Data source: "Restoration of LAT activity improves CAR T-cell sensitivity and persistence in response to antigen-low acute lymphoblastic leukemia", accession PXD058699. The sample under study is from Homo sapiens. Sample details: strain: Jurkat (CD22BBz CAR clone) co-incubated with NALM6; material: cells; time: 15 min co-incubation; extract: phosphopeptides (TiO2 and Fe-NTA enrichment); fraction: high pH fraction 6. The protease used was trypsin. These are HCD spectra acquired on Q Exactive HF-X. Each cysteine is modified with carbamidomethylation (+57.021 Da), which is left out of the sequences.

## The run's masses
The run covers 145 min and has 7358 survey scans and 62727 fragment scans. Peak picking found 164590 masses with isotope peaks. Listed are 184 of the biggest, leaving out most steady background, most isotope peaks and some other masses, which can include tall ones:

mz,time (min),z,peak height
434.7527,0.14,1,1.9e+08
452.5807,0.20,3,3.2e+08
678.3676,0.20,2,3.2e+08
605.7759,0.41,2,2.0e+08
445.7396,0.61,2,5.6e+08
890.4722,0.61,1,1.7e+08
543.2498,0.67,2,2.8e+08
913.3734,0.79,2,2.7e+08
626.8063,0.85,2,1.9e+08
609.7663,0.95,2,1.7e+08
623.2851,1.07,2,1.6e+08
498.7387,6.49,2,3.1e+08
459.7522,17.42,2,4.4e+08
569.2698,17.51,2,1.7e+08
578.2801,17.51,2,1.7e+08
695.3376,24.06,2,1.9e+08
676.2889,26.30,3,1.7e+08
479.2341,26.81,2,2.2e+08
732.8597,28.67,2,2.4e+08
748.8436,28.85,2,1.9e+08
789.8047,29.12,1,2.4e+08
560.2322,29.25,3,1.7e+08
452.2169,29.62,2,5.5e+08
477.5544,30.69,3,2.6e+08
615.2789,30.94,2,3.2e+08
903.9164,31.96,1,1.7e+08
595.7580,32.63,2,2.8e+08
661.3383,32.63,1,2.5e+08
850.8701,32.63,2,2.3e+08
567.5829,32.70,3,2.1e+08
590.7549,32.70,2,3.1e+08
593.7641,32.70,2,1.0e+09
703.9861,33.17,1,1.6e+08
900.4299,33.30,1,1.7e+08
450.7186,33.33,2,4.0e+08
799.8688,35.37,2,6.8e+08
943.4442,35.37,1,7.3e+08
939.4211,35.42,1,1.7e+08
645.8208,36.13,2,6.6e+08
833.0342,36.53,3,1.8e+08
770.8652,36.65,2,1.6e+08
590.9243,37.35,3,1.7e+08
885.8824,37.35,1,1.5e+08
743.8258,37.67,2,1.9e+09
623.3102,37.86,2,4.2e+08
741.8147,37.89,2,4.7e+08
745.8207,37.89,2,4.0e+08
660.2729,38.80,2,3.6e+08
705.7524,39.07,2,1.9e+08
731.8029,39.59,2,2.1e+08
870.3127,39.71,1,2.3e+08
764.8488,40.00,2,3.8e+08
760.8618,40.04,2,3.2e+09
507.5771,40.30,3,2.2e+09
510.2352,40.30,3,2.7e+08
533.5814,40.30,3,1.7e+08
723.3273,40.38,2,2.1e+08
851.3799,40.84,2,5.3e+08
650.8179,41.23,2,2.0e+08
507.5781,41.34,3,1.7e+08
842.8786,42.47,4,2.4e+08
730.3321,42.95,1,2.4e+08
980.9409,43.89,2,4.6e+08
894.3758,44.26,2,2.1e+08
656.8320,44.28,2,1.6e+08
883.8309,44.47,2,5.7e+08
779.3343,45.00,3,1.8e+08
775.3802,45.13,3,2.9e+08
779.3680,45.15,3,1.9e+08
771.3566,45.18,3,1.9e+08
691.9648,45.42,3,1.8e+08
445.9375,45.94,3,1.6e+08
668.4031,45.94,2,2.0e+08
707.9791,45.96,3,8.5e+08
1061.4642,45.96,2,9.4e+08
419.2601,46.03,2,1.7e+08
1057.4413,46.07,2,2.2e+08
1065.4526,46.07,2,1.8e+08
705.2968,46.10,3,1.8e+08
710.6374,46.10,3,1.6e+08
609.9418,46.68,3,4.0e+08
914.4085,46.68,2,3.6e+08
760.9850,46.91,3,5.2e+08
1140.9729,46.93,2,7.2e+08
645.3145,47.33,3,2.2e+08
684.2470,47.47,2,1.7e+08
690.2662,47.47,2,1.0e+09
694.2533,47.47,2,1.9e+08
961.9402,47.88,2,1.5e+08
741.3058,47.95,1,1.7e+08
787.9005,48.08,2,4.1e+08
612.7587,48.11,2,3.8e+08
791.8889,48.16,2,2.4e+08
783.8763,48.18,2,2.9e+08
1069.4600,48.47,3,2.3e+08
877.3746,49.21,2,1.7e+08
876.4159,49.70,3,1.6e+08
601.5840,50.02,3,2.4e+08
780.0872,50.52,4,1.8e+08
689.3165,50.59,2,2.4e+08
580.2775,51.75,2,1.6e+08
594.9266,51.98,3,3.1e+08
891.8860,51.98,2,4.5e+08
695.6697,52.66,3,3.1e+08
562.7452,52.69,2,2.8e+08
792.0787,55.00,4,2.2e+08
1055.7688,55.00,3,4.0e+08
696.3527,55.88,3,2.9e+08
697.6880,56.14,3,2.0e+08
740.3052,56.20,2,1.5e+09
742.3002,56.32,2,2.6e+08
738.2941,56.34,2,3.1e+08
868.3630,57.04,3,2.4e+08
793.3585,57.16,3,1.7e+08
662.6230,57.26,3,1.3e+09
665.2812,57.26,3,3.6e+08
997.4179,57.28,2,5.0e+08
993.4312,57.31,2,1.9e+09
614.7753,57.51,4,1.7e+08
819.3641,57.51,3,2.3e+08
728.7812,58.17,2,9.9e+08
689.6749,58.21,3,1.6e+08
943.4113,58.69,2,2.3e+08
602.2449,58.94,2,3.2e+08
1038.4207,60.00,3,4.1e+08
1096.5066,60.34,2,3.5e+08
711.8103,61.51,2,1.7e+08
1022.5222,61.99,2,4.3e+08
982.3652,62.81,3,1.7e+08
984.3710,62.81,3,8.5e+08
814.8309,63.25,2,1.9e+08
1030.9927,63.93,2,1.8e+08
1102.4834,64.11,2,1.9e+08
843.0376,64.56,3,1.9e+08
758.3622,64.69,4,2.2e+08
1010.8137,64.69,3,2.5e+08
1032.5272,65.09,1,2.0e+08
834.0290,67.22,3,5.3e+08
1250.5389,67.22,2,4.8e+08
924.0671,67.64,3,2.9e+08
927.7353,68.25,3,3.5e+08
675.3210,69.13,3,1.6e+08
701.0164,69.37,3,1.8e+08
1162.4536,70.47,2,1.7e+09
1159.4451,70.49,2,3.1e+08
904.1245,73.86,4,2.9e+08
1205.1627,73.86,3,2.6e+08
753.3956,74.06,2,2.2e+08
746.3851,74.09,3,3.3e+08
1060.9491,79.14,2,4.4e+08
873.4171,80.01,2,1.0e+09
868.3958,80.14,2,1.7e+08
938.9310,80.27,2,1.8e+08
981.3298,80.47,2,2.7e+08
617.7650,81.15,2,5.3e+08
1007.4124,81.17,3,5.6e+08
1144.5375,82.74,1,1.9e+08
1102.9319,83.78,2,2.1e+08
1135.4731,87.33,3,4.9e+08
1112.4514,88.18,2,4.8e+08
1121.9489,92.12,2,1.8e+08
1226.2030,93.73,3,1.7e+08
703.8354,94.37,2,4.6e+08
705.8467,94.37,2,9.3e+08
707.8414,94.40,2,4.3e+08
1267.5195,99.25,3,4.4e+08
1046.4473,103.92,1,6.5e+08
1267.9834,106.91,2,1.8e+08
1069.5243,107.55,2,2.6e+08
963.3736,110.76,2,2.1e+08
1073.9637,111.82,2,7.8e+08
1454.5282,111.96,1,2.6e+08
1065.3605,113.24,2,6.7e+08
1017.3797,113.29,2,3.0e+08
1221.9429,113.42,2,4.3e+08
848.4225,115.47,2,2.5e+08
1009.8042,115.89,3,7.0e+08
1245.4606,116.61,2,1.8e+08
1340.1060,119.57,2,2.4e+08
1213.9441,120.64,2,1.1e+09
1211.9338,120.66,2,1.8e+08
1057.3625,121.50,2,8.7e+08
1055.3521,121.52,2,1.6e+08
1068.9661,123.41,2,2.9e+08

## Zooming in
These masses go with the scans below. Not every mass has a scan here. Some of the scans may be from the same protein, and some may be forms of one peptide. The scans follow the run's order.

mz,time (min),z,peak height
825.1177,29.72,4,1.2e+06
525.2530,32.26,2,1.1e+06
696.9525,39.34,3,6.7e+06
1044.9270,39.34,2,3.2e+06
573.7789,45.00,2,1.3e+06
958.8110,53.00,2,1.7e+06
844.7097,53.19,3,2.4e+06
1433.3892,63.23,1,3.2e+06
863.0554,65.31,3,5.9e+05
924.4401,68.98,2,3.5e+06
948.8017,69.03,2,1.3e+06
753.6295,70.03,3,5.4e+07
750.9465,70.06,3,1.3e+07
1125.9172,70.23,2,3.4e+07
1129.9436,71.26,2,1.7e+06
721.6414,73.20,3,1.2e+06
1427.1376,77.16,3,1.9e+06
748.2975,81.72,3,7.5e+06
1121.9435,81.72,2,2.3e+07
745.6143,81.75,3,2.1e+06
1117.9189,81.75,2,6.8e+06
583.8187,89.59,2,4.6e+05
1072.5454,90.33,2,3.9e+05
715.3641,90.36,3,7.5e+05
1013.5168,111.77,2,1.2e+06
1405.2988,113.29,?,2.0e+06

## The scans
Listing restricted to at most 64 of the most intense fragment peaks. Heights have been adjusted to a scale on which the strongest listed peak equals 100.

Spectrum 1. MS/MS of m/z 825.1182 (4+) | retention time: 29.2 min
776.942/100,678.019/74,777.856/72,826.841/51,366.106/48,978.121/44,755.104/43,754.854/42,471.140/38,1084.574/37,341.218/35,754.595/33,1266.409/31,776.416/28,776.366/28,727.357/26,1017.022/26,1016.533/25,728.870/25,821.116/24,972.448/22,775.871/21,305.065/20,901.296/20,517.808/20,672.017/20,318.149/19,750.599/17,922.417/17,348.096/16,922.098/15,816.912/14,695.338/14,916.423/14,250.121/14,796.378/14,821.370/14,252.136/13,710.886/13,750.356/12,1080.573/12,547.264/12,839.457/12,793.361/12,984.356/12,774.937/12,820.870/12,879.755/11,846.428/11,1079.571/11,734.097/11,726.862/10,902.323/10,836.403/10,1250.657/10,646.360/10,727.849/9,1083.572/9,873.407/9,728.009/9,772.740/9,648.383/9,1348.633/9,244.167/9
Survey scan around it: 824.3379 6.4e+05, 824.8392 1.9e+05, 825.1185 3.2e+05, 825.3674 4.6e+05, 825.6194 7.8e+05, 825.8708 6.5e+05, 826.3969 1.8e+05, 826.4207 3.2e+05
Interpretation: PST[+79.9663]PAEEDEDDPEQEKEAGEPGRPGTKPPK (possible); PS[+79.9663]TPAEEDEDDPEQEKEAGEPGRPGTKPPK (unlikely)
The peaks do not settle the modification site.
Source protein: Histone-lysine N-methyltransferase SETD1A (SETD1A, O15047)
Assignments, taking the likeliest candidate: 244.167: y2, 341.218: y3, 348.096: b3-H2O, 366.106: b3, 517.808: y10^2+, 646.360: y13^2+, 678.019: y19^3+, 710.886: y14^2+, 774.937: y15^2+, 820.870: precursor-NH3^4+, 821.116: precursor-NH3^4+ isotope, 821.370: precursor-NH3^4+ 2nd isotope, 839.457: y16^2+, 922.098: y25^3+, 978.121: y27^3+, 1016.533: y19^2+, 1266.409: b11

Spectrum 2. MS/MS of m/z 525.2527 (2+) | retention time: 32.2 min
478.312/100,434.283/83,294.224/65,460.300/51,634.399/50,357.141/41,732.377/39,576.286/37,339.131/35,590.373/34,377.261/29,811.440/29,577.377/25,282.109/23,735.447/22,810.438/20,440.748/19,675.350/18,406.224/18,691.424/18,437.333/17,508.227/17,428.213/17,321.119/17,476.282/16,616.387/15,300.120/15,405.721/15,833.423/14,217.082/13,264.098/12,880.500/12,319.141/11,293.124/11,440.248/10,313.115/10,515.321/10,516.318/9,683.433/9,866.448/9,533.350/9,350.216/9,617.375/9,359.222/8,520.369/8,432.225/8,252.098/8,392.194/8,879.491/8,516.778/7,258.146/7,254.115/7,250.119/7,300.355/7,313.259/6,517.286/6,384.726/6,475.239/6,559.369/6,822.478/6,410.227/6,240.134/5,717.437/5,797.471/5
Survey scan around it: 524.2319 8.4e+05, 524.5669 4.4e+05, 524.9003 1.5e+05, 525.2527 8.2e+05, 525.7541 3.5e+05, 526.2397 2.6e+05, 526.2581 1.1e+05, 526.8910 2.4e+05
Interpretation: ESTGVTT[+79.9663]LR[+6.0201] (confident)
Source protein: Solute carrier family 53 member 1 (XPR1, Q9UBH6)
Assignments: 217.082: b2, 240.134: int TGV-H2O, 258.146: int TGV, 294.224: y2, 300.120: b3-H2O, 357.141: b4-H2O, 377.261: y3-H3PO4, 475.239: y3, 478.312: y4-H3PO4, 576.286: y4, 577.377: y5-H3PO4, 634.399: y6-H3PO4, 675.350: y5, 732.377: y6, 735.447: y7-H3PO4, 822.478: y8-H3PO4, 833.423: y7

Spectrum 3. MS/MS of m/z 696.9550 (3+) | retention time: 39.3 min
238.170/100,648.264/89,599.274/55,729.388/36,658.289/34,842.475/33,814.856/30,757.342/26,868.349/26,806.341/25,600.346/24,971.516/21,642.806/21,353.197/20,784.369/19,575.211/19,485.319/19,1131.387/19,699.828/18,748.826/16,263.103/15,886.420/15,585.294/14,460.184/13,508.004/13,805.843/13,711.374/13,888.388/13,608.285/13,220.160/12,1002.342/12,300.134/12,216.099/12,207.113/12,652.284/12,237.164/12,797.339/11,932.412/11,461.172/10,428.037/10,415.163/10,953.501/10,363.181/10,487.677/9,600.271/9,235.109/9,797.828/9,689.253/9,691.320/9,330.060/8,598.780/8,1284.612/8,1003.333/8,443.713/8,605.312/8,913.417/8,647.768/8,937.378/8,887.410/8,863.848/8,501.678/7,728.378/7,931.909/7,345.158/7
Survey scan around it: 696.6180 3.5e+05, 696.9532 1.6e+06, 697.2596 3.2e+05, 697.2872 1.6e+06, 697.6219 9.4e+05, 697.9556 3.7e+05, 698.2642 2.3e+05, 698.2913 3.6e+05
Interpretation: QSFDDNDS[+79.9663]EELEDK[+4.0251]DSK[+4.0251] (confident)
Source protein: Eukaryotic translation initiation factor 5B (EIF5B, O60841)
Assignments: 207.113: int SF-CO, 216.099: b2, 220.160: y2-H2O, 235.109: int SF, 238.170: y2, 263.103: int FD, 345.158: b3-H2O, 353.197: y3, 363.181: int DK[+4.0251]D, 460.184: b4-H2O, 461.172: b4-NH3, 485.319: y4, 575.211: b5-H2O, 585.294: y10-H3PO4^2+, 600.346: y5, 642.806: y11-H3PO4^2+, 689.253: b6-H2O, 699.828: y12-H3PO4^2+, 711.374: y6-H2O, 729.388: y6, 748.826: y12^2+, 757.342: y13-H3PO4^2+, 797.828: y13-NH3^2+, 806.341: y13^2+, 814.856: y14-H3PO4^2+, 842.475: y7, 863.848: y14^2+, 888.388: y15-H3PO4^2+, 931.909: y16-H3PO4^2+, 932.412: y16-H3PO4^2+ isotope, 937.378: y15^2+, 953.501: y8-H2O, 971.516: y8, 1284.612: y11-H3PO4

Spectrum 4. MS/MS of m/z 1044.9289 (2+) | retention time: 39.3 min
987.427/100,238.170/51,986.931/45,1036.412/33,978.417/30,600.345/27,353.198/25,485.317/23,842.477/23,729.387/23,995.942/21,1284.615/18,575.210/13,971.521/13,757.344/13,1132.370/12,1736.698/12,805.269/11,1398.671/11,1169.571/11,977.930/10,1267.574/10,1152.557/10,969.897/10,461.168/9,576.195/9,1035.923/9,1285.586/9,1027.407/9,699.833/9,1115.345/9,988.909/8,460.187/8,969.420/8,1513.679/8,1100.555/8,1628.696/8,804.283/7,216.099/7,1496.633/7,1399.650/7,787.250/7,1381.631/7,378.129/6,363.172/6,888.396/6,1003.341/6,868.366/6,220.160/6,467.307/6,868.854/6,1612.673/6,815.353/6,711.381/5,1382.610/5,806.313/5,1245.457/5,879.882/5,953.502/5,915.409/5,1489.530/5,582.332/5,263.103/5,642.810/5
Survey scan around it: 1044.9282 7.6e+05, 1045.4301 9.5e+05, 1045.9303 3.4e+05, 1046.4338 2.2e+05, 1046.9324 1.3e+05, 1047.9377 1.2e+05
The same neutral mass as scan 3, in a different charge state and at about the same time. Recurring here: scan 3's b2, y2, y3, y4, y5, y6, y7 and y8.
Interpretation: QSFDDNDS[+79.9663]EELEDK[+4.0251]DSK[+4.0251] (confident)
Source protein: Eukaryotic translation initiation factor 5B (EIF5B, O60841)
Assignments: 216.099: b2, 220.160: y2-H2O, 238.170: y2, 263.103: int FD, 353.198: y3, 363.172: b3, 378.129: int FDD, 460.187: b4-H2O, 461.168: b4-NH3, 467.307: y4-H2O, 485.317: y4, 575.210: b5-H2O, 576.195: b5-NH3, 582.332: y5-H2O, 600.345: y5, 642.810: y11-H3PO4^2+, 699.833: y12-H3PO4^2+, 711.381: y6-H2O, 729.387: y6, 757.344: y13-H3PO4^2+, 804.283: b7-H2O, 805.269: b7-NH3, 806.313: y13^2+, 842.477: y7, 888.396: y15-H3PO4^2+, 953.502: y8-H2O, 971.521: y8, 995.942: precursor-H3PO4^2+, 1035.923: precursor-H2O^2+, 1036.412: precursor-NH3^2+, 1100.555: y9, 1169.571: y10-H3PO4, 1267.574: y10, 1284.615: y11-H3PO4, 1398.671: y12-H3PO4, 1489.530: b12, 1496.633: y12, 1513.679: y13-H3PO4, 1628.696: y14-H3PO4

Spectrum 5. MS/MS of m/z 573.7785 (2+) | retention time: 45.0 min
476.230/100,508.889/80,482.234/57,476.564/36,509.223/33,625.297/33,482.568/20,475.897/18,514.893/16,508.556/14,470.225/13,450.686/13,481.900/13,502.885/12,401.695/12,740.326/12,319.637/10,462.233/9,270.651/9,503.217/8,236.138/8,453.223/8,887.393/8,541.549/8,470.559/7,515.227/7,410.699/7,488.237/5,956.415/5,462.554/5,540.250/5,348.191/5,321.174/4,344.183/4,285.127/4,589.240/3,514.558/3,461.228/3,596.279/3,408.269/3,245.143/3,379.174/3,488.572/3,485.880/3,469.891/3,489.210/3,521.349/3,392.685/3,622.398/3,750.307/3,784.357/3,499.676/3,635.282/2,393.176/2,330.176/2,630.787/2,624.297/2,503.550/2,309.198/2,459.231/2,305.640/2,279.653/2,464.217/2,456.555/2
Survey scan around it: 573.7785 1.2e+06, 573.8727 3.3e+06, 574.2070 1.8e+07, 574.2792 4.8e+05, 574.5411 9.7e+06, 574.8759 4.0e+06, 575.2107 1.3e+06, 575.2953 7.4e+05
Interpretation: EVS[+79.9663]ETLVQR[+6.0201] (unlikely)
Source protein: SH2 domain-containing protein 3C (SH2D3C, Q8N5H7), if the peptide is right
Assignments: 309.198: y2, 408.269: y3, 521.349: y4, 622.398: y5

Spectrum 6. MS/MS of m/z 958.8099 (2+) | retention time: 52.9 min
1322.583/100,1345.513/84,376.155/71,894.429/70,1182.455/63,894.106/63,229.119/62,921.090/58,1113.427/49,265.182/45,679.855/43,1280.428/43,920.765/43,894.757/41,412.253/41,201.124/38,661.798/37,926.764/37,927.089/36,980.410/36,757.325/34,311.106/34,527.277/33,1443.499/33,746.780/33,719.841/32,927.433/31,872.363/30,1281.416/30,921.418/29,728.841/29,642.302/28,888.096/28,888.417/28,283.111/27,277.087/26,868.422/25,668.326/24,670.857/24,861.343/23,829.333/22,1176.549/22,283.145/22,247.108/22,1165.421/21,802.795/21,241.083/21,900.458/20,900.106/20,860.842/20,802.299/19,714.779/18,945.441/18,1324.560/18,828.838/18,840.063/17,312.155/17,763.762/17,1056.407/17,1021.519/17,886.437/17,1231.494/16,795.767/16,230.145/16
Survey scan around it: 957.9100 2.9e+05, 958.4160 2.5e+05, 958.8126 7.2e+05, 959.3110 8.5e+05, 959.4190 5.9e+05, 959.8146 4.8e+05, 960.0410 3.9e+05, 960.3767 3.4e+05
Interpretation: VEM[+15.9949]YS[+79.9663]GS[+79.9663]DDDDDFNK[+4.0251] (confident)
Source protein: Eukaryotic translation initiation factor 5B (EIF5B, O60841)
Assignments: 201.124: a2, 229.119: b2, 265.182: y2, 312.155: b3-CH4SO, 376.155: b3, 412.253: y3, 527.277: y4, 642.302: y5, 757.325: y6, 795.767: y13-H3PO4^2+, 872.363: y7, 1056.407: y9-H3PO4, 1113.427: y10-H3PO4, 1280.428: y11-H3PO4, 1443.499: y12-H3PO4

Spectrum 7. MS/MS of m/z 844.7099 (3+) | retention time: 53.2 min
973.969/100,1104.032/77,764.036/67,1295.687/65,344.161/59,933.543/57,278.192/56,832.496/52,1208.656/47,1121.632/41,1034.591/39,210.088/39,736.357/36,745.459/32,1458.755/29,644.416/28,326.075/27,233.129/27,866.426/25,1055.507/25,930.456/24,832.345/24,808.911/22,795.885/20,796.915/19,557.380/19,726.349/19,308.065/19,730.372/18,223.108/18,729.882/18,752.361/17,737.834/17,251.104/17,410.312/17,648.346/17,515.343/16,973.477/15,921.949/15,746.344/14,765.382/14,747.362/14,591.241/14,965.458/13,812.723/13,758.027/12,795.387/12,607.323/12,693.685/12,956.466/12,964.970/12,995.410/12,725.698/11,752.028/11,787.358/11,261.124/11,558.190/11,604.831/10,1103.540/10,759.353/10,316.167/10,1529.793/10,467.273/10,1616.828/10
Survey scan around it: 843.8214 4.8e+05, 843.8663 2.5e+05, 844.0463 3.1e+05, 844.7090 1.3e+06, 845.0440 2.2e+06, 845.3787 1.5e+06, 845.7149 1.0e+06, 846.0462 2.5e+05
Interpretation: GST[+79.9663]PYSQDSAYSSSTTSTSFK[+4.0251]PR[+6.0201] (likely); GS[+79.9663]TPYSQDSAYSSSTTSTSFK[+4.0251]PR[+6.0201] (unlikely)
The peaks do not settle the modification site.
Source protein: Histone-lysine N-methyltransferase SETD1A (SETD1A, O15047)
Assignments, taking the likeliest candidate: 223.108: int YS-CO, 233.129: int PY-CO, 251.104: int YS, 261.124: int PY, 278.192: y2, 308.065: b3-H2O, 326.075: b3, 410.312: y3, 467.273: y8^2+, 557.380: y4, 591.241: int PYSQD, 604.831: y11^2+, 644.416: y5, 648.346: y12^2+, 729.882: y13^2+, 736.357: y20^3+, 745.459: y6, 808.911: y15^2+, 832.496: y7, 866.426: y16^2+, 921.949: y17-NH3^2+, 930.456: y17^2+, 933.543: y8, 964.970: y18-H2O^2+, 965.458: y18-NH3^2+, 973.969: y18^2+, 1034.591: y9, 1055.507: y19^2+, 1104.032: y20^2+, 1121.632: y10, 1208.656: y11, 1295.687: y12, 1458.755: y13, 1529.793: y14, 1616.828: y15

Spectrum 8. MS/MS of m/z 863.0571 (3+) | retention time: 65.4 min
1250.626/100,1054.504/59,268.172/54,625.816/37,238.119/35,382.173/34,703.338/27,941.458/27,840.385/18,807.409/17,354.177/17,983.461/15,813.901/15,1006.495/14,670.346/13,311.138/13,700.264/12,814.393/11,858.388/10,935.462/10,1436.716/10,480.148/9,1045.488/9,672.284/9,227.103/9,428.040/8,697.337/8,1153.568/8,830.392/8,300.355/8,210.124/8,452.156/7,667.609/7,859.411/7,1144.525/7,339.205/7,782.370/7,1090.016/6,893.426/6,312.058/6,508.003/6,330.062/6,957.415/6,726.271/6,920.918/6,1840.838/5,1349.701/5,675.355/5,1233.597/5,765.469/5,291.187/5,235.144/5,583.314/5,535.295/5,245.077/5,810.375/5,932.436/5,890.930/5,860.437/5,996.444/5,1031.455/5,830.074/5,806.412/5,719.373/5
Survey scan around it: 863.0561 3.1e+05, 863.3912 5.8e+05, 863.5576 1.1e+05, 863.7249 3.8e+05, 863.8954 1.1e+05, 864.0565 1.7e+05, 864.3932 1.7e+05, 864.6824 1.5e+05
Interpretation: SGS[+79.9663]PAPETTNESVPFAQHSSLDSR[+6.0201] (likely); S[+79.9663]GSPAPETTNESVPFAQHSSLDSR[+6.0201] (unlikely)
The peaks do not settle the modification site.
Source protein: Histone-lysine N-methyltransferase SETD1A (SETD1A, O15047)
Assignments, taking the likeliest candidate: 227.103: int PE, 268.172: y2, 311.138: b4-H3PO4, 312.058: b3, 382.173: b5-H3PO4, 452.156: a5, 480.148: b5, 583.314: y5, 625.816: y11^2+, 670.346: y6, 672.284: int PETTNE, 675.355: y12^2+, 807.409: y7, 810.375: b9-H3PO4, 830.392: precursor-H3PO4^3+, 890.930: y16^2+, 932.436: y17-H2O^2+, 935.462: y8, 941.458: y17^2+, 1006.495: y9, 1045.488: y19-H2O^2+, 1054.504: y19^2+, 1090.016: y20^2+, 1153.568: y10, 1233.597: y11-NH3, 1250.626: y11, 1349.701: y12, 1436.716: y13

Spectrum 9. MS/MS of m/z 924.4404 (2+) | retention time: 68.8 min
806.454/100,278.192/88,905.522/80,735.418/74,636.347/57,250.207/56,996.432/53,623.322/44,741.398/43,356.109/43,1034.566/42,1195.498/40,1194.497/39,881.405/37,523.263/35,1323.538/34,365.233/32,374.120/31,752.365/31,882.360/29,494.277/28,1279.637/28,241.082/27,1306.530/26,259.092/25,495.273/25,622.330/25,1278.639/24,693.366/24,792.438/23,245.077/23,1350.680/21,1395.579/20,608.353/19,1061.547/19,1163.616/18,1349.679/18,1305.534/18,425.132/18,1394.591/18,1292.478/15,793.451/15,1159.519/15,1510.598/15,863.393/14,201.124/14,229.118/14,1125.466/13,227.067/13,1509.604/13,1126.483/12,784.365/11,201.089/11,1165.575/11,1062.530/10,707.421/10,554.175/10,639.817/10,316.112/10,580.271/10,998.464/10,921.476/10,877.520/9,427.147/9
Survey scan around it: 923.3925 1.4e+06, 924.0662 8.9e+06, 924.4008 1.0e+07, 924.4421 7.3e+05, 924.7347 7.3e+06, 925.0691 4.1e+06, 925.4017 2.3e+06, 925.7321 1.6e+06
Interpretation: LEPVYSPPGS[+79.9663]PPPGDPR[+6.0201] (unlikely); LEPVYS[+79.9663]PPGSPPPGDPR[+6.0201] (unlikely)
The peaks do not settle the modification site.
Source protein: Ribosomal protein S6 kinase alpha-4 (RPS6KA4, O75676), if the peptide is right
Assignments, taking the likeliest candidate: 278.192: y2, 580.271: y11^2+, 741.398: y7, 1061.547: y11-H3PO4, 1159.519: y11

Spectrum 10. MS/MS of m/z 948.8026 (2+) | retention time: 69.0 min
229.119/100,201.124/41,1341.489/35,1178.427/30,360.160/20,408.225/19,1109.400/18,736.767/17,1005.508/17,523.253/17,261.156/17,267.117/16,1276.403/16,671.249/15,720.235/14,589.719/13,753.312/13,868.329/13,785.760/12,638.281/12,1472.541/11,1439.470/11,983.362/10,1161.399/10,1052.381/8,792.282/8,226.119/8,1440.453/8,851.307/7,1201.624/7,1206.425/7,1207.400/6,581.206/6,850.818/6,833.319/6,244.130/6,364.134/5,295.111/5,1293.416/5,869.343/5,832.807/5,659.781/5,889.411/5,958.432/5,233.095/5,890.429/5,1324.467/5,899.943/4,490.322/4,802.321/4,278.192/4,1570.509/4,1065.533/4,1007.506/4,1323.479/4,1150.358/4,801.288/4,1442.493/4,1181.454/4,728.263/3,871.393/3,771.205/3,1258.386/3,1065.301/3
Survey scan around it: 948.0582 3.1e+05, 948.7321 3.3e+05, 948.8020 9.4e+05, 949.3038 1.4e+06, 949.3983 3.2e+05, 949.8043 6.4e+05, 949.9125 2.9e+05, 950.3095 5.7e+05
Interpretation: VEMYS[+79.9663]GS[+79.9663]DDDDDFNK (confident)
Source protein: Eukaryotic translation initiation factor 5B (EIF5B, O60841)
Assignments: 201.124: a2, 229.119: b2, 244.130: y2-NH3, 261.156: y2, 267.117: int MY-CO, 295.111: int MY, 360.160: b3, 408.225: y3, 523.253: y4, 638.281: y5, 720.235: y12-H3PO4^2+, 753.312: y6, 785.760: y13-H3PO4^2+, 851.307: y7-NH3, 868.329: y7, 983.362: y8, 1052.381: y9-H3PO4, 1109.400: y10-H3PO4, 1150.358: y9, 1276.403: y11-H3PO4, 1439.470: y12-H3PO4, 1570.509: y13-H3PO4

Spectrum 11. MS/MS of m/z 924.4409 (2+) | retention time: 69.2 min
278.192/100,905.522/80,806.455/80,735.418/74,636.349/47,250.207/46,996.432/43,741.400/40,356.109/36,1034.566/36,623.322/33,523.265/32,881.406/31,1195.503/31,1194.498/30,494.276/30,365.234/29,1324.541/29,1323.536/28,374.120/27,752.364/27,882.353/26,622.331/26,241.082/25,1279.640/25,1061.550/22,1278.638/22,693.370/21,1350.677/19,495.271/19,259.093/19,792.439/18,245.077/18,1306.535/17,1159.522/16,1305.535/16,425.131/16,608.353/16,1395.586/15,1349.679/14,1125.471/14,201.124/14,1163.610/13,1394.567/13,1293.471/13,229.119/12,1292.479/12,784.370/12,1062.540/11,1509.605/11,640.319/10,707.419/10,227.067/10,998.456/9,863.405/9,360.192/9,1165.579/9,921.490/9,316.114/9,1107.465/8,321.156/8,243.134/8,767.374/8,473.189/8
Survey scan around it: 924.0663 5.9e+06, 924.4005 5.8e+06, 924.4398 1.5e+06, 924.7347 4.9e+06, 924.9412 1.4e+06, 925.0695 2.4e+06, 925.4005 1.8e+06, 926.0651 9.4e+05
Interpretation: LEPVYSPPGS[+79.9663]PPPGDPR[+6.0201] (unlikely); LEPVYS[+79.9663]PPGSPPPGDPR[+6.0201] (unlikely)
The peaks do not settle the modification site.
Source protein: Ribosomal protein S6 kinase alpha-4 (RPS6KA4, O75676), if the peptide is right
Assignments, taking the likeliest candidate: 243.134: b2, 278.192: y2, 741.400: y7, 1061.550: y11-H3PO4, 1159.522: y11

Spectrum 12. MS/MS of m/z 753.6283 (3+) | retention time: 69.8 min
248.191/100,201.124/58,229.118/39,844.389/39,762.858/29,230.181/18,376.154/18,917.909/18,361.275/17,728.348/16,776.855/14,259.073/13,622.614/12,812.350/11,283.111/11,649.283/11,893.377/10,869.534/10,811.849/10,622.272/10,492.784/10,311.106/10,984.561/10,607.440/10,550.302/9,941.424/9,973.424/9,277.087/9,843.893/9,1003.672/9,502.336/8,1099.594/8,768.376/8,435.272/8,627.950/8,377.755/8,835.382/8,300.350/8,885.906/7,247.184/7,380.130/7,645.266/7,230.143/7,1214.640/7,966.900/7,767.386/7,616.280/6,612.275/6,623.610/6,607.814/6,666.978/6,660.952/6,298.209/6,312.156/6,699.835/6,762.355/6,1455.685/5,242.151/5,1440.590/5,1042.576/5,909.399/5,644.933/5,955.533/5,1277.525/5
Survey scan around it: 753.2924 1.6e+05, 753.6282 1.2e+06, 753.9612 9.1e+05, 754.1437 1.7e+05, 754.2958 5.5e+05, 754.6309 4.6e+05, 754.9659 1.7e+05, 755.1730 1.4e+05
Against scan 6, the neutral mass is about 342.26 Da heavier. Shared peaks include that scan's b2 and b3. Moved by the same mass: scan 6's y2 to 607.440 (y5 here), y4 to 869.534 (y7 here), y5 to 984.561 (y8 here), y6 to 1099.594 (y9 here).
Interpretation: VEM[+15.9949]YS[+79.9663]GS[+79.9663]DDDDDFNK[+4.0251]LPK[+4.0251] (confident)
Source protein: Eukaryotic translation initiation factor 5B (EIF5B, O60841)
Assignments: 201.124: a2, 229.118: b2, 230.181: y2-H2O, 248.191: y2, 259.073: int EM[+15.9949]-H2O, 277.087: int EM[+15.9949], 283.111: int M[+15.9949]Y-CO, 311.106: int M[+15.9949]Y, 312.156: b3-CH4SO, 361.275: y3, 376.154: b3, 377.755: y6^2+, 435.272: y7^2+, 492.784: y8^2+, 550.302: y9^2+, 607.440: y5, 607.814: y10^2+, 699.835: y12-H3PO4^2+, 728.348: y13-H3PO4^2+, 811.849: y14-H3PO4^2+, 812.350: y14-H3PO4^2+ isotope, 869.534: y7, 893.377: y15-H3PO4^2+, 966.900: y16-H3PO4^2+, 984.561: y8, 1099.594: y9, 1455.685: y13-H3PO4

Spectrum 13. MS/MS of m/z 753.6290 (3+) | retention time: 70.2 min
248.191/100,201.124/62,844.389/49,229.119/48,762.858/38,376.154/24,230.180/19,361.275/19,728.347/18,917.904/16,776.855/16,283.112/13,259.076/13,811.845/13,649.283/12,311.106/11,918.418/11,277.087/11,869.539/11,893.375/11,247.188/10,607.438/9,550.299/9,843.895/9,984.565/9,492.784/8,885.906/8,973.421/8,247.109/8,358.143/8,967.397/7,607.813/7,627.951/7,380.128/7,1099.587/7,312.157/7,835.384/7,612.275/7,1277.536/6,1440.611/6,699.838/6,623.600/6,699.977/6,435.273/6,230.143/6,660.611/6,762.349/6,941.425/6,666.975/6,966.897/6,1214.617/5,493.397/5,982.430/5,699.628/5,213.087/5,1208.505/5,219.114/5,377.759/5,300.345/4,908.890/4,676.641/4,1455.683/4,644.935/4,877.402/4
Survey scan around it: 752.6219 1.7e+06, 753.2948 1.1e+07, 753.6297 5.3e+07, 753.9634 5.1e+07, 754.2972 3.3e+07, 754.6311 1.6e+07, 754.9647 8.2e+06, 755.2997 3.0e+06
Same precursor as scan 12 and at about the same time. The peaks in common include that scan's y6^2+, y7, y7^2+, y8, y8^2+, y9, y9^2+ and y10^2+.
Interpretation: VEM[+15.9949]YS[+79.9663]GS[+79.9663]DDDDDFNK[+4.0251]LPK[+4.0251] (confident)
Source protein: Eukaryotic translation initiation factor 5B (EIF5B, O60841)
Assignments: 201.124: a2, 229.119: b2, 230.180: y2-H2O, 248.191: y2, 259.076: int EM[+15.9949]-H2O, 277.087: int EM[+15.9949], 283.112: int M[+15.9949]Y-CO, 311.106: int M[+15.9949]Y, 312.157: b3-CH4SO, 358.143: b3-H2O, 361.275: y3, 376.154: b3, 377.759: y6^2+, 435.273: y7^2+, 492.784: y8^2+, 493.397: y4, 550.299: y9^2+, 607.438: y5, 607.813: y10^2+, 699.838: y12-H3PO4^2+, 728.347: y13-H3PO4^2+, 811.845: y14-H3PO4^2+, 869.539: y7, 893.375: y15-H3PO4^2+, 966.897: y16-H3PO4^2+, 967.397: y16-H3PO4^2+ isotope, 984.565: y8, 1099.587: y9, 1214.617: y10, 1455.683: y13-H3PO4

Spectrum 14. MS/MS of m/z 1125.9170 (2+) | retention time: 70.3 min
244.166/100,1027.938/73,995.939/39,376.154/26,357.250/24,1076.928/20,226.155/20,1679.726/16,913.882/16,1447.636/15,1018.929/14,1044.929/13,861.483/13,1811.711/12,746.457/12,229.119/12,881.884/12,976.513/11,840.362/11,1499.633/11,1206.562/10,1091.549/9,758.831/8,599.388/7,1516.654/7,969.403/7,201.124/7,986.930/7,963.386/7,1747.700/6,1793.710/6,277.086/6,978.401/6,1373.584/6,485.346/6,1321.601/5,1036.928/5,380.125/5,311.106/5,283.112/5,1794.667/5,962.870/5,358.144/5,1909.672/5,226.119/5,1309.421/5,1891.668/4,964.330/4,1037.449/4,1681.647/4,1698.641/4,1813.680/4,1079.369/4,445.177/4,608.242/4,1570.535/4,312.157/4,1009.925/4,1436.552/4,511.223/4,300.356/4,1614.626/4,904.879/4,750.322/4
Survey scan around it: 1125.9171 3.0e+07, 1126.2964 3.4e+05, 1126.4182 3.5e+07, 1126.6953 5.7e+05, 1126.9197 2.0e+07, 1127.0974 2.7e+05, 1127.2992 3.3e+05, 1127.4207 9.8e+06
Compared with scan 12, this peptide measures about 8.04 Da lighter. The peaks in common include that scan's b2 and b3. Moved by the same mass: scan 12's y5 to 599.388, y7 to 861.483, y8 to 976.513, y9 to 1091.549.
Interpretation: VEM[+15.9949]YS[+79.9663]GS[+79.9663]DDDDDFNKLPK (confident)
Source protein: Eukaryotic translation initiation factor 5B (EIF5B, O60841)
Assignments: 201.124: a2, 226.155: y2-H2O, 229.119: b2, 244.166: y2, 277.086: int EM[+15.9949], 283.112: int M[+15.9949]Y-CO, 311.106: int M[+15.9949]Y, 312.157: b3-CH4SO, 357.250: y3, 358.144: b3-H2O, 376.154: b3, 485.346: y4, 599.388: y5, 608.242: b5-H3PO4, 746.457: y6, 861.483: y7, 962.870: y16-H3PO4^2+, 976.513: y8, 1076.928: precursor-H3PO4^2+, 1091.549: y9, 1206.562: y10, 1321.601: y11, 1447.636: y13-H3PO4, 1614.626: y14-H3PO4, 1909.672: b16-H3PO4

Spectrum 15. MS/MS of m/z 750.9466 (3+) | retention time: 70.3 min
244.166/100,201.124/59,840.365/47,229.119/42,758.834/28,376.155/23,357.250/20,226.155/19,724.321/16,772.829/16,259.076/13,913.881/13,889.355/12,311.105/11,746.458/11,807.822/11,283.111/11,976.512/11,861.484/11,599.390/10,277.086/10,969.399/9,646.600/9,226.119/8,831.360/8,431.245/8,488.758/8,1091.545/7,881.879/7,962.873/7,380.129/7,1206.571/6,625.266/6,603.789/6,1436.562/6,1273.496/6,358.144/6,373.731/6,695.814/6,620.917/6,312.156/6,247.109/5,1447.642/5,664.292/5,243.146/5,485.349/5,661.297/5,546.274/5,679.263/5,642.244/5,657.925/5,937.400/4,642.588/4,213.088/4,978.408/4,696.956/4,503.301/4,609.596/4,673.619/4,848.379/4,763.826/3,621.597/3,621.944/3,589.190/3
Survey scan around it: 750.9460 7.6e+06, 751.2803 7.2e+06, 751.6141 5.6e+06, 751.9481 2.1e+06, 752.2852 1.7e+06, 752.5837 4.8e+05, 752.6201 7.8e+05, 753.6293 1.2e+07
Same neutral mass as scan 14, in a different charge state and at about the same time. Recurring here: scan 14's y3, y4, y5, y6, y7, y8, y9 and y10.
Interpretation: VEM[+15.9949]YS[+79.9663]GS[+79.9663]DDDDDFNKLPK (confident)
Source protein: Eukaryotic translation initiation factor 5B (EIF5B, O60841)
Assignments: 201.124: a2, 226.155: y2-H2O, 229.119: b2, 243.146: int NK, 244.166: y2, 259.076: int EM[+15.9949]-H2O, 277.086: int EM[+15.9949], 283.111: int M[+15.9949]Y-CO, 311.105: int M[+15.9949]Y, 312.156: b3-CH4SO, 357.250: y3, 358.144: b3-H2O, 373.731: y6^2+, 376.155: b3, 431.245: y7^2+, 485.349: y4, 488.758: y8^2+, 503.301: int FNKL, 546.274: y9^2+, 599.390: y5, 603.789: y10^2+, 661.297: y11^2+, 695.814: y12-H3PO4^2+, 724.321: y13-H3PO4^2+, 746.458: y6, 807.822: y14-H3PO4^2+, 861.484: y7, 889.355: y15-H3PO4^2+, 962.873: y16-H3PO4^2+, 976.512: y8, 1091.545: y9, 1206.571: y10, 1447.642: y13-H3PO4

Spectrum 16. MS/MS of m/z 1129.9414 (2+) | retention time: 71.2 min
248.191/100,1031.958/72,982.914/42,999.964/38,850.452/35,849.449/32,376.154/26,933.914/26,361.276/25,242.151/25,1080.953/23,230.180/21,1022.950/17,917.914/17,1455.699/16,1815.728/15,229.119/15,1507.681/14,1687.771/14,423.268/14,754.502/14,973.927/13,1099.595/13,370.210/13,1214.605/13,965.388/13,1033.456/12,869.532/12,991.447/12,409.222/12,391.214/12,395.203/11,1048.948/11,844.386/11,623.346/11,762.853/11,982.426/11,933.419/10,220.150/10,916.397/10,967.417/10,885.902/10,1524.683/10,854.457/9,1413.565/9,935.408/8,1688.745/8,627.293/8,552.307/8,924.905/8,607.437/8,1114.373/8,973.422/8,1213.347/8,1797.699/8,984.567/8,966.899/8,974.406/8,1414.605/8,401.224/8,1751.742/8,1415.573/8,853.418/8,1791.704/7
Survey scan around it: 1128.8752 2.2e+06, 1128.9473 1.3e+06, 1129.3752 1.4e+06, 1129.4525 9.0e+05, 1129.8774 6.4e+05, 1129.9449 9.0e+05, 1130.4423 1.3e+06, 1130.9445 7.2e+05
The same neutral mass as scan 13, in a different charge state. Shared peaks include that scan's b3, y2, y3, y5, y7, y8, y9 and y10.
Interpretation: VEM[+15.9949]YS[+79.9663]GS[+79.9663]DDDDDFNK[+4.0251]LPK[+4.0251] (likely); VEM[+15.9949]Y[+79.9663]S[+79.9663]GSDDDDDFNK[+4.0251]LPK[+4.0251] (unlikely); VEM[+15.9949]Y[+79.9663]SGS[+79.9663]DDDDDFNK[+4.0251]LPK[+4.0251] (unlikely)
The peaks do not settle the modification site.
Source protein: Eukaryotic translation initiation factor 5B (EIF5B, O60841)
Assignments, taking the likeliest candidate: 229.119: b2, 230.180: y2-H2O, 248.191: y2, 361.276: y3, 376.154: b3, 607.437: y5, 754.502: y6, 869.532: y7, 966.899: y16-H3PO4^2+, 984.567: y8, 1080.953: precursor-H3PO4^2+, 1099.595: y9, 1214.605: y10, 1455.699: y13-H3PO4

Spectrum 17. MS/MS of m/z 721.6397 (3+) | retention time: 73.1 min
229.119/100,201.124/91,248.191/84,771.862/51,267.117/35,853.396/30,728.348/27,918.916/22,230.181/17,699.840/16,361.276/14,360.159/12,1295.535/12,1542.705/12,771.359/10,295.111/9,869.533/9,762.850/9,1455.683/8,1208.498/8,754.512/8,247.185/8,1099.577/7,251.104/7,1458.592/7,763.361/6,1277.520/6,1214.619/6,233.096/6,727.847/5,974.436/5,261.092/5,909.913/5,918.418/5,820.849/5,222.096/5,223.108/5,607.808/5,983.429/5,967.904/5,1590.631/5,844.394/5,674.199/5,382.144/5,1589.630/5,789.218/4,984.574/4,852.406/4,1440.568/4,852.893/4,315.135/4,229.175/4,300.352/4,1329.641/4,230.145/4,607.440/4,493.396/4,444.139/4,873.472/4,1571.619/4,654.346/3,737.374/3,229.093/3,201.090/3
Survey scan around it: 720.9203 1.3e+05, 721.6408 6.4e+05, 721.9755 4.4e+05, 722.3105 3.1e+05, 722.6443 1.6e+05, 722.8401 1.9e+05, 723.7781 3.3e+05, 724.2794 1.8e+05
Compared with scan 12, the neutral mass is about 95.97 Da lighter. Shared peaks include that scan's b2, y2, y3, y5, y7, y8, y9 and y10^2+.
Interpretation: VEMYSGS[+79.9663]DDDDDFNK[+4.0251]LPK[+4.0251] (confident)
Source protein: Eukaryotic translation initiation factor 5B (EIF5B, O60841)
Assignments: 201.124: a2, 223.108: int YS-CO, 229.119: b2, 230.181: y2-H2O, 233.096: int EM-CO, 248.191: y2, 251.104: int YS, 261.092: int EM, 267.117: int MY-CO, 295.111: int MY, 360.159: b3, 361.276: y3, 382.144: int MYS, 493.396: y4, 607.440: y5, 607.808: y10^2+, 699.840: y12-H3PO4^2+, 728.348: y13-H3PO4^2+, 754.512: y6, 771.862: y14-H3PO4^2+, 820.849: y14^2+, 853.396: y15-H3PO4^2+, 869.533: y7, 918.916: y16-H3PO4^2+, 967.904: y16^2+, 983.429: y17-H3PO4^2+, 984.574: y8, 1099.577: y9, 1214.619: y10, 1329.641: y11, 1455.683: y13-H3PO4, 1542.705: y14-H3PO4

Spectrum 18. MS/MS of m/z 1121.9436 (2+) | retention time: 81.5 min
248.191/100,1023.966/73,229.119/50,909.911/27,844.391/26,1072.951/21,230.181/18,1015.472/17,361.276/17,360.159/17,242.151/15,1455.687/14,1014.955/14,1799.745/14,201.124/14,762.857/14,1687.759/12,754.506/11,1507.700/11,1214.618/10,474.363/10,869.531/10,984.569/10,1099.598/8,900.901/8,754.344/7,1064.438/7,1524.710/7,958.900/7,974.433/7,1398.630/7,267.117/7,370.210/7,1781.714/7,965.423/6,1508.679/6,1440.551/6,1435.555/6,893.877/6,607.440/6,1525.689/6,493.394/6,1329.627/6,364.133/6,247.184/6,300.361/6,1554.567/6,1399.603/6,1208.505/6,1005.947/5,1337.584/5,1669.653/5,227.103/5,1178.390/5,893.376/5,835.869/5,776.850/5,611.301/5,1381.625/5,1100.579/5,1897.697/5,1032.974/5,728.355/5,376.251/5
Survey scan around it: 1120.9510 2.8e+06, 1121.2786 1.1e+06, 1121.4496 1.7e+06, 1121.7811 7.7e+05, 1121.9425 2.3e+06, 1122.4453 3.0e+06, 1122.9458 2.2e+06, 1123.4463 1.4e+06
Relative to scan 17, this peptide measures about 79.98 Da heavier. Recurring here: scan 17's y3, y4, y5, y6, y7, y8, y9 and y10.
Interpretation: VEMYS[+79.9663]GS[+79.9663]DDDDDFNK[+4.0251]LPK[+4.0251] (probable)
Source protein: Eukaryotic translation initiation factor 5B (EIF5B, O60841)
Assignments: 201.124: a2, 229.119: b2, 230.181: y2-H2O, 248.191: y2, 360.159: b3, 361.276: y3, 493.394: y4, 607.440: y5, 728.355: y13-H3PO4^2+, 754.506: y6, 869.531: y7, 893.376: y15-H3PO4^2+, 893.877: y15-H3PO4^2+ isotope, 958.900: y16-H3PO4^2+, 984.569: y8, 1072.951: precursor-H3PO4^2+, 1099.598: y9, 1214.618: y10, 1455.687: y13-H3PO4, 1897.697: b16-H3PO4

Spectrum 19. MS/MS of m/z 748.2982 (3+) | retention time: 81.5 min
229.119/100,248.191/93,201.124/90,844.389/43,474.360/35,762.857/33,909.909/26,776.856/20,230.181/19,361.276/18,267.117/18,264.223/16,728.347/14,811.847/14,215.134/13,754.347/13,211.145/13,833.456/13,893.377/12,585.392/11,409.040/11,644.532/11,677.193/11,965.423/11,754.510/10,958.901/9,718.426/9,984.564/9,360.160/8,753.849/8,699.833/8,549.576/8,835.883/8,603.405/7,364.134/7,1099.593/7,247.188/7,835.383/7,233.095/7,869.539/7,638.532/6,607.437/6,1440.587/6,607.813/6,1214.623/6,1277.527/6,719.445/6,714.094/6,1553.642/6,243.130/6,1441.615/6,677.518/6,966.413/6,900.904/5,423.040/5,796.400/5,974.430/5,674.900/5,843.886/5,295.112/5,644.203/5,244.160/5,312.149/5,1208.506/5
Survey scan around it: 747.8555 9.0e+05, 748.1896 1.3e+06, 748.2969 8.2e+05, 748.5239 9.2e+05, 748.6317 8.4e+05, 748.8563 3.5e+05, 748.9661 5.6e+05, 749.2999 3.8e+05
Same neutral mass as scan 18, at another charge and at about the same time. The peaks in common include scan 18's y2, y3, y5, y6, y7, y8, y9 and y10.
Interpretation: VEMYS[+79.9663]GS[+79.9663]DDDDDFNK[+4.0251]LPK[+4.0251] (confident)
Source protein: Eukaryotic translation initiation factor 5B (EIF5B, O60841)
Assignments: 201.124: a2, 211.145: int LP, 229.119: b2, 230.181: y2-H2O, 248.191: y2, 267.117: int MY-CO, 295.112: int MY, 360.160: b3, 361.276: y3, 607.437: y5, 607.813: y10^2+, 699.833: y12-H3PO4^2+, 728.347: y13-H3PO4^2+, 754.510: y6, 811.847: y14-H3PO4^2+, 869.539: y7, 893.377: y15-H3PO4^2+, 958.901: y16-H3PO4^2+, 984.564: y8, 1099.593: y9, 1214.623: y10

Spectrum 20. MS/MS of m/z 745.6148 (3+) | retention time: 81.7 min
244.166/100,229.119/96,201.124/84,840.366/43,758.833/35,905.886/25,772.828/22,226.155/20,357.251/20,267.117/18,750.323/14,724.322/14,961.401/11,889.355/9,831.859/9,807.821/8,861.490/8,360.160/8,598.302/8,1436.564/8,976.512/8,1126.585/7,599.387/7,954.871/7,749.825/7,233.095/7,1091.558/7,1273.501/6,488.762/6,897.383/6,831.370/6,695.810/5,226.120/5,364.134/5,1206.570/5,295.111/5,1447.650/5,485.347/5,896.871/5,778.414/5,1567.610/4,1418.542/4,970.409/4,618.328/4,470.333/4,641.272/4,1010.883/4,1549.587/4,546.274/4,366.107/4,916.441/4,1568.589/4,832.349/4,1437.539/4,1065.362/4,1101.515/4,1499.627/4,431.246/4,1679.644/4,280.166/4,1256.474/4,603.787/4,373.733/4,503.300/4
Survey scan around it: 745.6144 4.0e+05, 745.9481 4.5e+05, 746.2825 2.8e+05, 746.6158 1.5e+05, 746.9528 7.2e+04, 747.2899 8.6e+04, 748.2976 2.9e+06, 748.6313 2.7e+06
Compared with scan 18, this peptide measures about 8.05 Da lighter. Shared peaks include scan 18's b2 and b3. Shifted by that mass: scan 18's y4 to 485.347, y5 to 599.387, y7 to 861.490, y8 to 976.512, y10 to 1206.570.
Interpretation: VEMYS[+79.9663]GS[+79.9663]DDDDDFNKLPK (confident)
Source protein: Eukaryotic translation initiation factor 5B (EIF5B, O60841)
Assignments: 201.124: a2, 226.155: y2-H2O, 229.119: b2, 244.166: y2, 267.117: int MY-CO, 295.111: int MY, 357.251: y3, 360.160: b3, 373.733: y6^2+, 431.246: y7^2+, 485.347: y4, 488.762: y8^2+, 503.300: int FNKL, 546.274: y9^2+, 599.387: y5, 603.787: y10^2+, 695.810: y12-H3PO4^2+, 724.322: y13-H3PO4^2+, 807.821: y14-H3PO4^2+, 861.490: y7, 889.355: y15-H3PO4^2+, 954.871: y16-H3PO4^2+, 976.512: y8, 1206.570: y10, 1447.650: y13-H3PO4

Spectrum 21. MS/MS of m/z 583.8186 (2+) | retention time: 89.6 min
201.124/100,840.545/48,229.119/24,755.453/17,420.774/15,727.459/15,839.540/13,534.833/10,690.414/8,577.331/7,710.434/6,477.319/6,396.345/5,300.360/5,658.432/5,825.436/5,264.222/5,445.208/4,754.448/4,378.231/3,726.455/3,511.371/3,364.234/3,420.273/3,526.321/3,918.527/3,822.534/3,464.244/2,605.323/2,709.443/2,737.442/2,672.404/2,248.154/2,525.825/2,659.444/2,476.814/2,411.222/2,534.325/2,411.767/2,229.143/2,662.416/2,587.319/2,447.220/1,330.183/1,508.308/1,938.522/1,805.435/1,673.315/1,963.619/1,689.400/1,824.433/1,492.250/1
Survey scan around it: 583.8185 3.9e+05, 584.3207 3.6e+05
Interpretation: DILS[+79.9663]FDK[+4.0251]IK[+4.0251] (confident)
Source protein: Scaffold attachment factor B2 (SAFB2, Q14151)
Assignments: 201.124: a2, 229.119: b2, 248.154: int DK[+4.0251], 264.222: y2, 364.234: y6-H3PO4^2+, 396.345: y3, 411.222: b4-H3PO4, 420.774: y7-H3PO4^2+, 477.319: y8-H3PO4^2+, 508.308: int FDK[+4.0251]I, 511.371: y4, 534.833: precursor-H3PO4^2+, 658.432: y5, 673.315: b6-H3PO4, 727.459: y6-H3PO4, 805.435: b7-H3PO4, 825.436: y6, 840.545: y7-H3PO4, 918.527: b8-H3PO4, 938.522: y7

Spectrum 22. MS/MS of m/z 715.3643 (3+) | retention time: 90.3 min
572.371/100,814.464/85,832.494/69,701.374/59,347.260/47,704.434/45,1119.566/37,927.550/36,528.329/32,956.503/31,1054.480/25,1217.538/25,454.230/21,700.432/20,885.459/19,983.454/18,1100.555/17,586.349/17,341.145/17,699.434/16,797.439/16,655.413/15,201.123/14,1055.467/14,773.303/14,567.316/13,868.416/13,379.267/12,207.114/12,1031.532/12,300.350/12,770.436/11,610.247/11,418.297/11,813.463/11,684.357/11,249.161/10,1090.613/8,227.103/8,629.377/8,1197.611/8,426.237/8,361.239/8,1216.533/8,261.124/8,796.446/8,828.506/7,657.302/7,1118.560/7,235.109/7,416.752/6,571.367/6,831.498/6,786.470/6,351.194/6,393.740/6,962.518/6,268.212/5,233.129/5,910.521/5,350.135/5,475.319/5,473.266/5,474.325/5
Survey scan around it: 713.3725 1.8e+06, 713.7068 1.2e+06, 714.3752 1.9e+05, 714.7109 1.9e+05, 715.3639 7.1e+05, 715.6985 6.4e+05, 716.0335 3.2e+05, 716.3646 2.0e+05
Interpretation: DLK[+4.0251]PENILYADDT[+79.9663]PGAPVK[+4.0251] (confident)
Source protein: Ribosomal protein S6 kinase alpha-4 (RPS6KA4, O75676)
Assignments: 201.123: a2, 207.114: int YA-CO, 227.103: int PE, 235.109: int YA, 341.145: int PEN, 347.260: y3, 350.135: int YAD, 351.194: b6^2+, 361.239: b3, 418.297: y4, 454.230: int PENI, 473.266: int K[+4.0251]PEN, 475.319: y5, 567.316: int PENIL, 572.371: y6, 655.413: y7-H3PO4, 657.302: y12-NH3^2+, 684.357: b6-NH3, 701.374: b6, 770.436: y8-H3PO4, 786.470: a7, 796.446: b7-H2O, 797.439: b7-NH3, 814.464: b7, 868.416: y8, 885.459: y9-H3PO4, 910.521: b8-NH3, 927.550: b8, 956.503: y10-H3PO4, 1054.480: y10, 1090.613: b9, 1119.566: y11-H3PO4, 1217.538: y11

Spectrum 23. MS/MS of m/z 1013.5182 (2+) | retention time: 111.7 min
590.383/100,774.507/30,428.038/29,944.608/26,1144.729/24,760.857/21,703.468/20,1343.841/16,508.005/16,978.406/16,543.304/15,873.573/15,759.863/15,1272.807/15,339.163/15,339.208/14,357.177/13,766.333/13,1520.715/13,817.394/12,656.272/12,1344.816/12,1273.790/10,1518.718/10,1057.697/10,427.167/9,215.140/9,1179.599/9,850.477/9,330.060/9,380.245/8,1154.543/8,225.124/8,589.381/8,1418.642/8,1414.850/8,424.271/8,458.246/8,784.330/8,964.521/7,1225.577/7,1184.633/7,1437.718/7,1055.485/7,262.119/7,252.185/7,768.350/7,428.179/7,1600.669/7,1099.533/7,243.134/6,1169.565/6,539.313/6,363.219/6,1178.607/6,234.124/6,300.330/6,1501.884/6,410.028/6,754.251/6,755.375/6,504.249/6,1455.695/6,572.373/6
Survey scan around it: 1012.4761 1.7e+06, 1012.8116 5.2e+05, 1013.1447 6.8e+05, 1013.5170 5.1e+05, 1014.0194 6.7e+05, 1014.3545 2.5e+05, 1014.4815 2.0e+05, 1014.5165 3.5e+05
Interpretation: MPS[+79.9663]ESAAQSLAVALPLQTK[+4.0251] (probable); MPSES[+79.9663]AAQSLAVALPLQTK[+4.0251] (unlikely)
The peaks do not settle the modification site.
Source protein: Pleiotropic regulator 1 (PLRG1, O43660)
Assignments, taking the likeliest candidate: 252.185: y2, 363.219: y3-NH3, 380.245: y3, 427.167: b4-H3PO4, 572.373: y5-H2O, 590.383: y5, 656.272: b7-H3PO4, 703.468: y6, 754.251: b7, 774.507: y7, 784.330: b8-H3PO4, 850.477: y17-H3PO4^2+, 873.573: y8, 944.608: y9, 964.521: precursor-H3PO4^2+, 1055.485: b11-H3PO4, 1057.697: y10, 1144.729: y11, 1154.543: b12-H3PO4, 1225.577: b13-H3PO4, 1343.841: y13, 1414.850: y14, 1418.642: b14-H2O, 1501.884: y15

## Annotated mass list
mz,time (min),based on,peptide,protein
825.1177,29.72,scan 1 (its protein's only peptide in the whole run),PST[+79.9663]PAEEDEDDPEQEKEAGEPGRPGTKPPK (site uncertain),SETD1A (rests on one peptide)
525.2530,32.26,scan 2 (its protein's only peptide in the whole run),ESTGVTT[+79.9663]LR[+6.0201],XPR1 (rests on one peptide)
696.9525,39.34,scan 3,QSFDDNDS[+79.9663]EELEDK[+4.0251]DSK[+4.0251],EIF5B
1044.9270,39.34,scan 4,QSFDDNDS[+79.9663]EELEDK[+4.0251]DSK[+4.0251],EIF5B
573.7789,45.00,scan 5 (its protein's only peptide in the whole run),EVS[+79.9663]ETLVQR[+6.0201] (only a guess),"SH2D3C, if the peptide is right (rests on one peptide)"
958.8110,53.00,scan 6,VEM[+15.9949]YS[+79.9663]GS[+79.9663]DDDDDFNK[+4.0251],EIF5B
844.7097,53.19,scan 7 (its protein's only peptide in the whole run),GST[+79.9663]PYSQDSAYSSSTTSTSFK[+4.0251]PR[+6.0201] (site uncertain),SETD1A (rests on one peptide)
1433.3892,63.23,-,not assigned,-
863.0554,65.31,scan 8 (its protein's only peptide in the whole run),SGS[+79.9663]PAPETTNESVPFAQHSSLDSR[+6.0201] (site uncertain),SETD1A (rests on one peptide)
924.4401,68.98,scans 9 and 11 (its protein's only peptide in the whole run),LEPVYSPPGS[+79.9663]PPPGDPR[+6.0201] (only a guess),"RPS6KA4, if the peptide is right (rests on one peptide)"
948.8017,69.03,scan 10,VEMYS[+79.9663]GS[+79.9663]DDDDDFNK,EIF5B
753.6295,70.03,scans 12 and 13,VEM[+15.9949]YS[+79.9663]GS[+79.9663]DDDDDFNK[+4.0251]LPK[+4.0251],EIF5B
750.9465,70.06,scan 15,VEM[+15.9949]YS[+79.9663]GS[+79.9663]DDDDDFNKLPK,EIF5B
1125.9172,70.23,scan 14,VEM[+15.9949]YS[+79.9663]GS[+79.9663]DDDDDFNKLPK,EIF5B
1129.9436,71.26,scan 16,VEM[+15.9949]YS[+79.9663]GS[+79.9663]DDDDDFNK[+4.0251]LPK[+4.0251] (site uncertain),EIF5B
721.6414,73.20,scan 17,VEMYSGS[+79.9663]DDDDDFNK[+4.0251]LPK[+4.0251],EIF5B
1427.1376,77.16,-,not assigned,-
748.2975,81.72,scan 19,VEMYS[+79.9663]GS[+79.9663]DDDDDFNK[+4.0251]LPK[+4.0251],EIF5B
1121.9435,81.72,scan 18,VEMYS[+79.9663]GS[+79.9663]DDDDDFNK[+4.0251]LPK[+4.0251],EIF5B
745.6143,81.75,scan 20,VEMYS[+79.9663]GS[+79.9663]DDDDDFNKLPK,EIF5B
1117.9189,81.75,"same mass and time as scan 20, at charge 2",VEMYS[+79.9663]GS[+79.9663]DDDDDFNKLPK,EIF5B
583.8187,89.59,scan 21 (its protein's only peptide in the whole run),DILS[+79.9663]FDK[+4.0251]IK[+4.0251],SAFB2 (rests on one peptide)
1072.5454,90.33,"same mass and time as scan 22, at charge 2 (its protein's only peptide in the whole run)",DLK[+4.0251]PENILYADDT[+79.9663]PGAPVK[+4.0251],RPS6KA4 (rests on one peptide)
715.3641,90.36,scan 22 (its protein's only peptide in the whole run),DLK[+4.0251]PENILYADDT[+79.9663]PGAPVK[+4.0251],RPS6KA4 (rests on one peptide)
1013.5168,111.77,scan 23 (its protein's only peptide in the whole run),MPS[+79.9663]ESAAQSLAVALPLQTK[+4.0251] (site uncertain),PLRG1 (rests on one peptide)
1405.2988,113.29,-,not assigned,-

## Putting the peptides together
- Scans 1, 7 and 8: 3 peptides of Histone-lysine N-methyltransferase SETD1A (SETD1A, O15047). These scans cover residues 277-299, 468-491 and 914-943 of its 1707 residues.
- Scans 3, 4, 6, 10, 12, 13, 14, 15, 16, 17, 18, 19 and 20: 3 peptides of Eukaryotic translation initiation factor 5B (EIF5B, O60841). These scans cover residues 106-122 and 131-148 of its 1220 residues.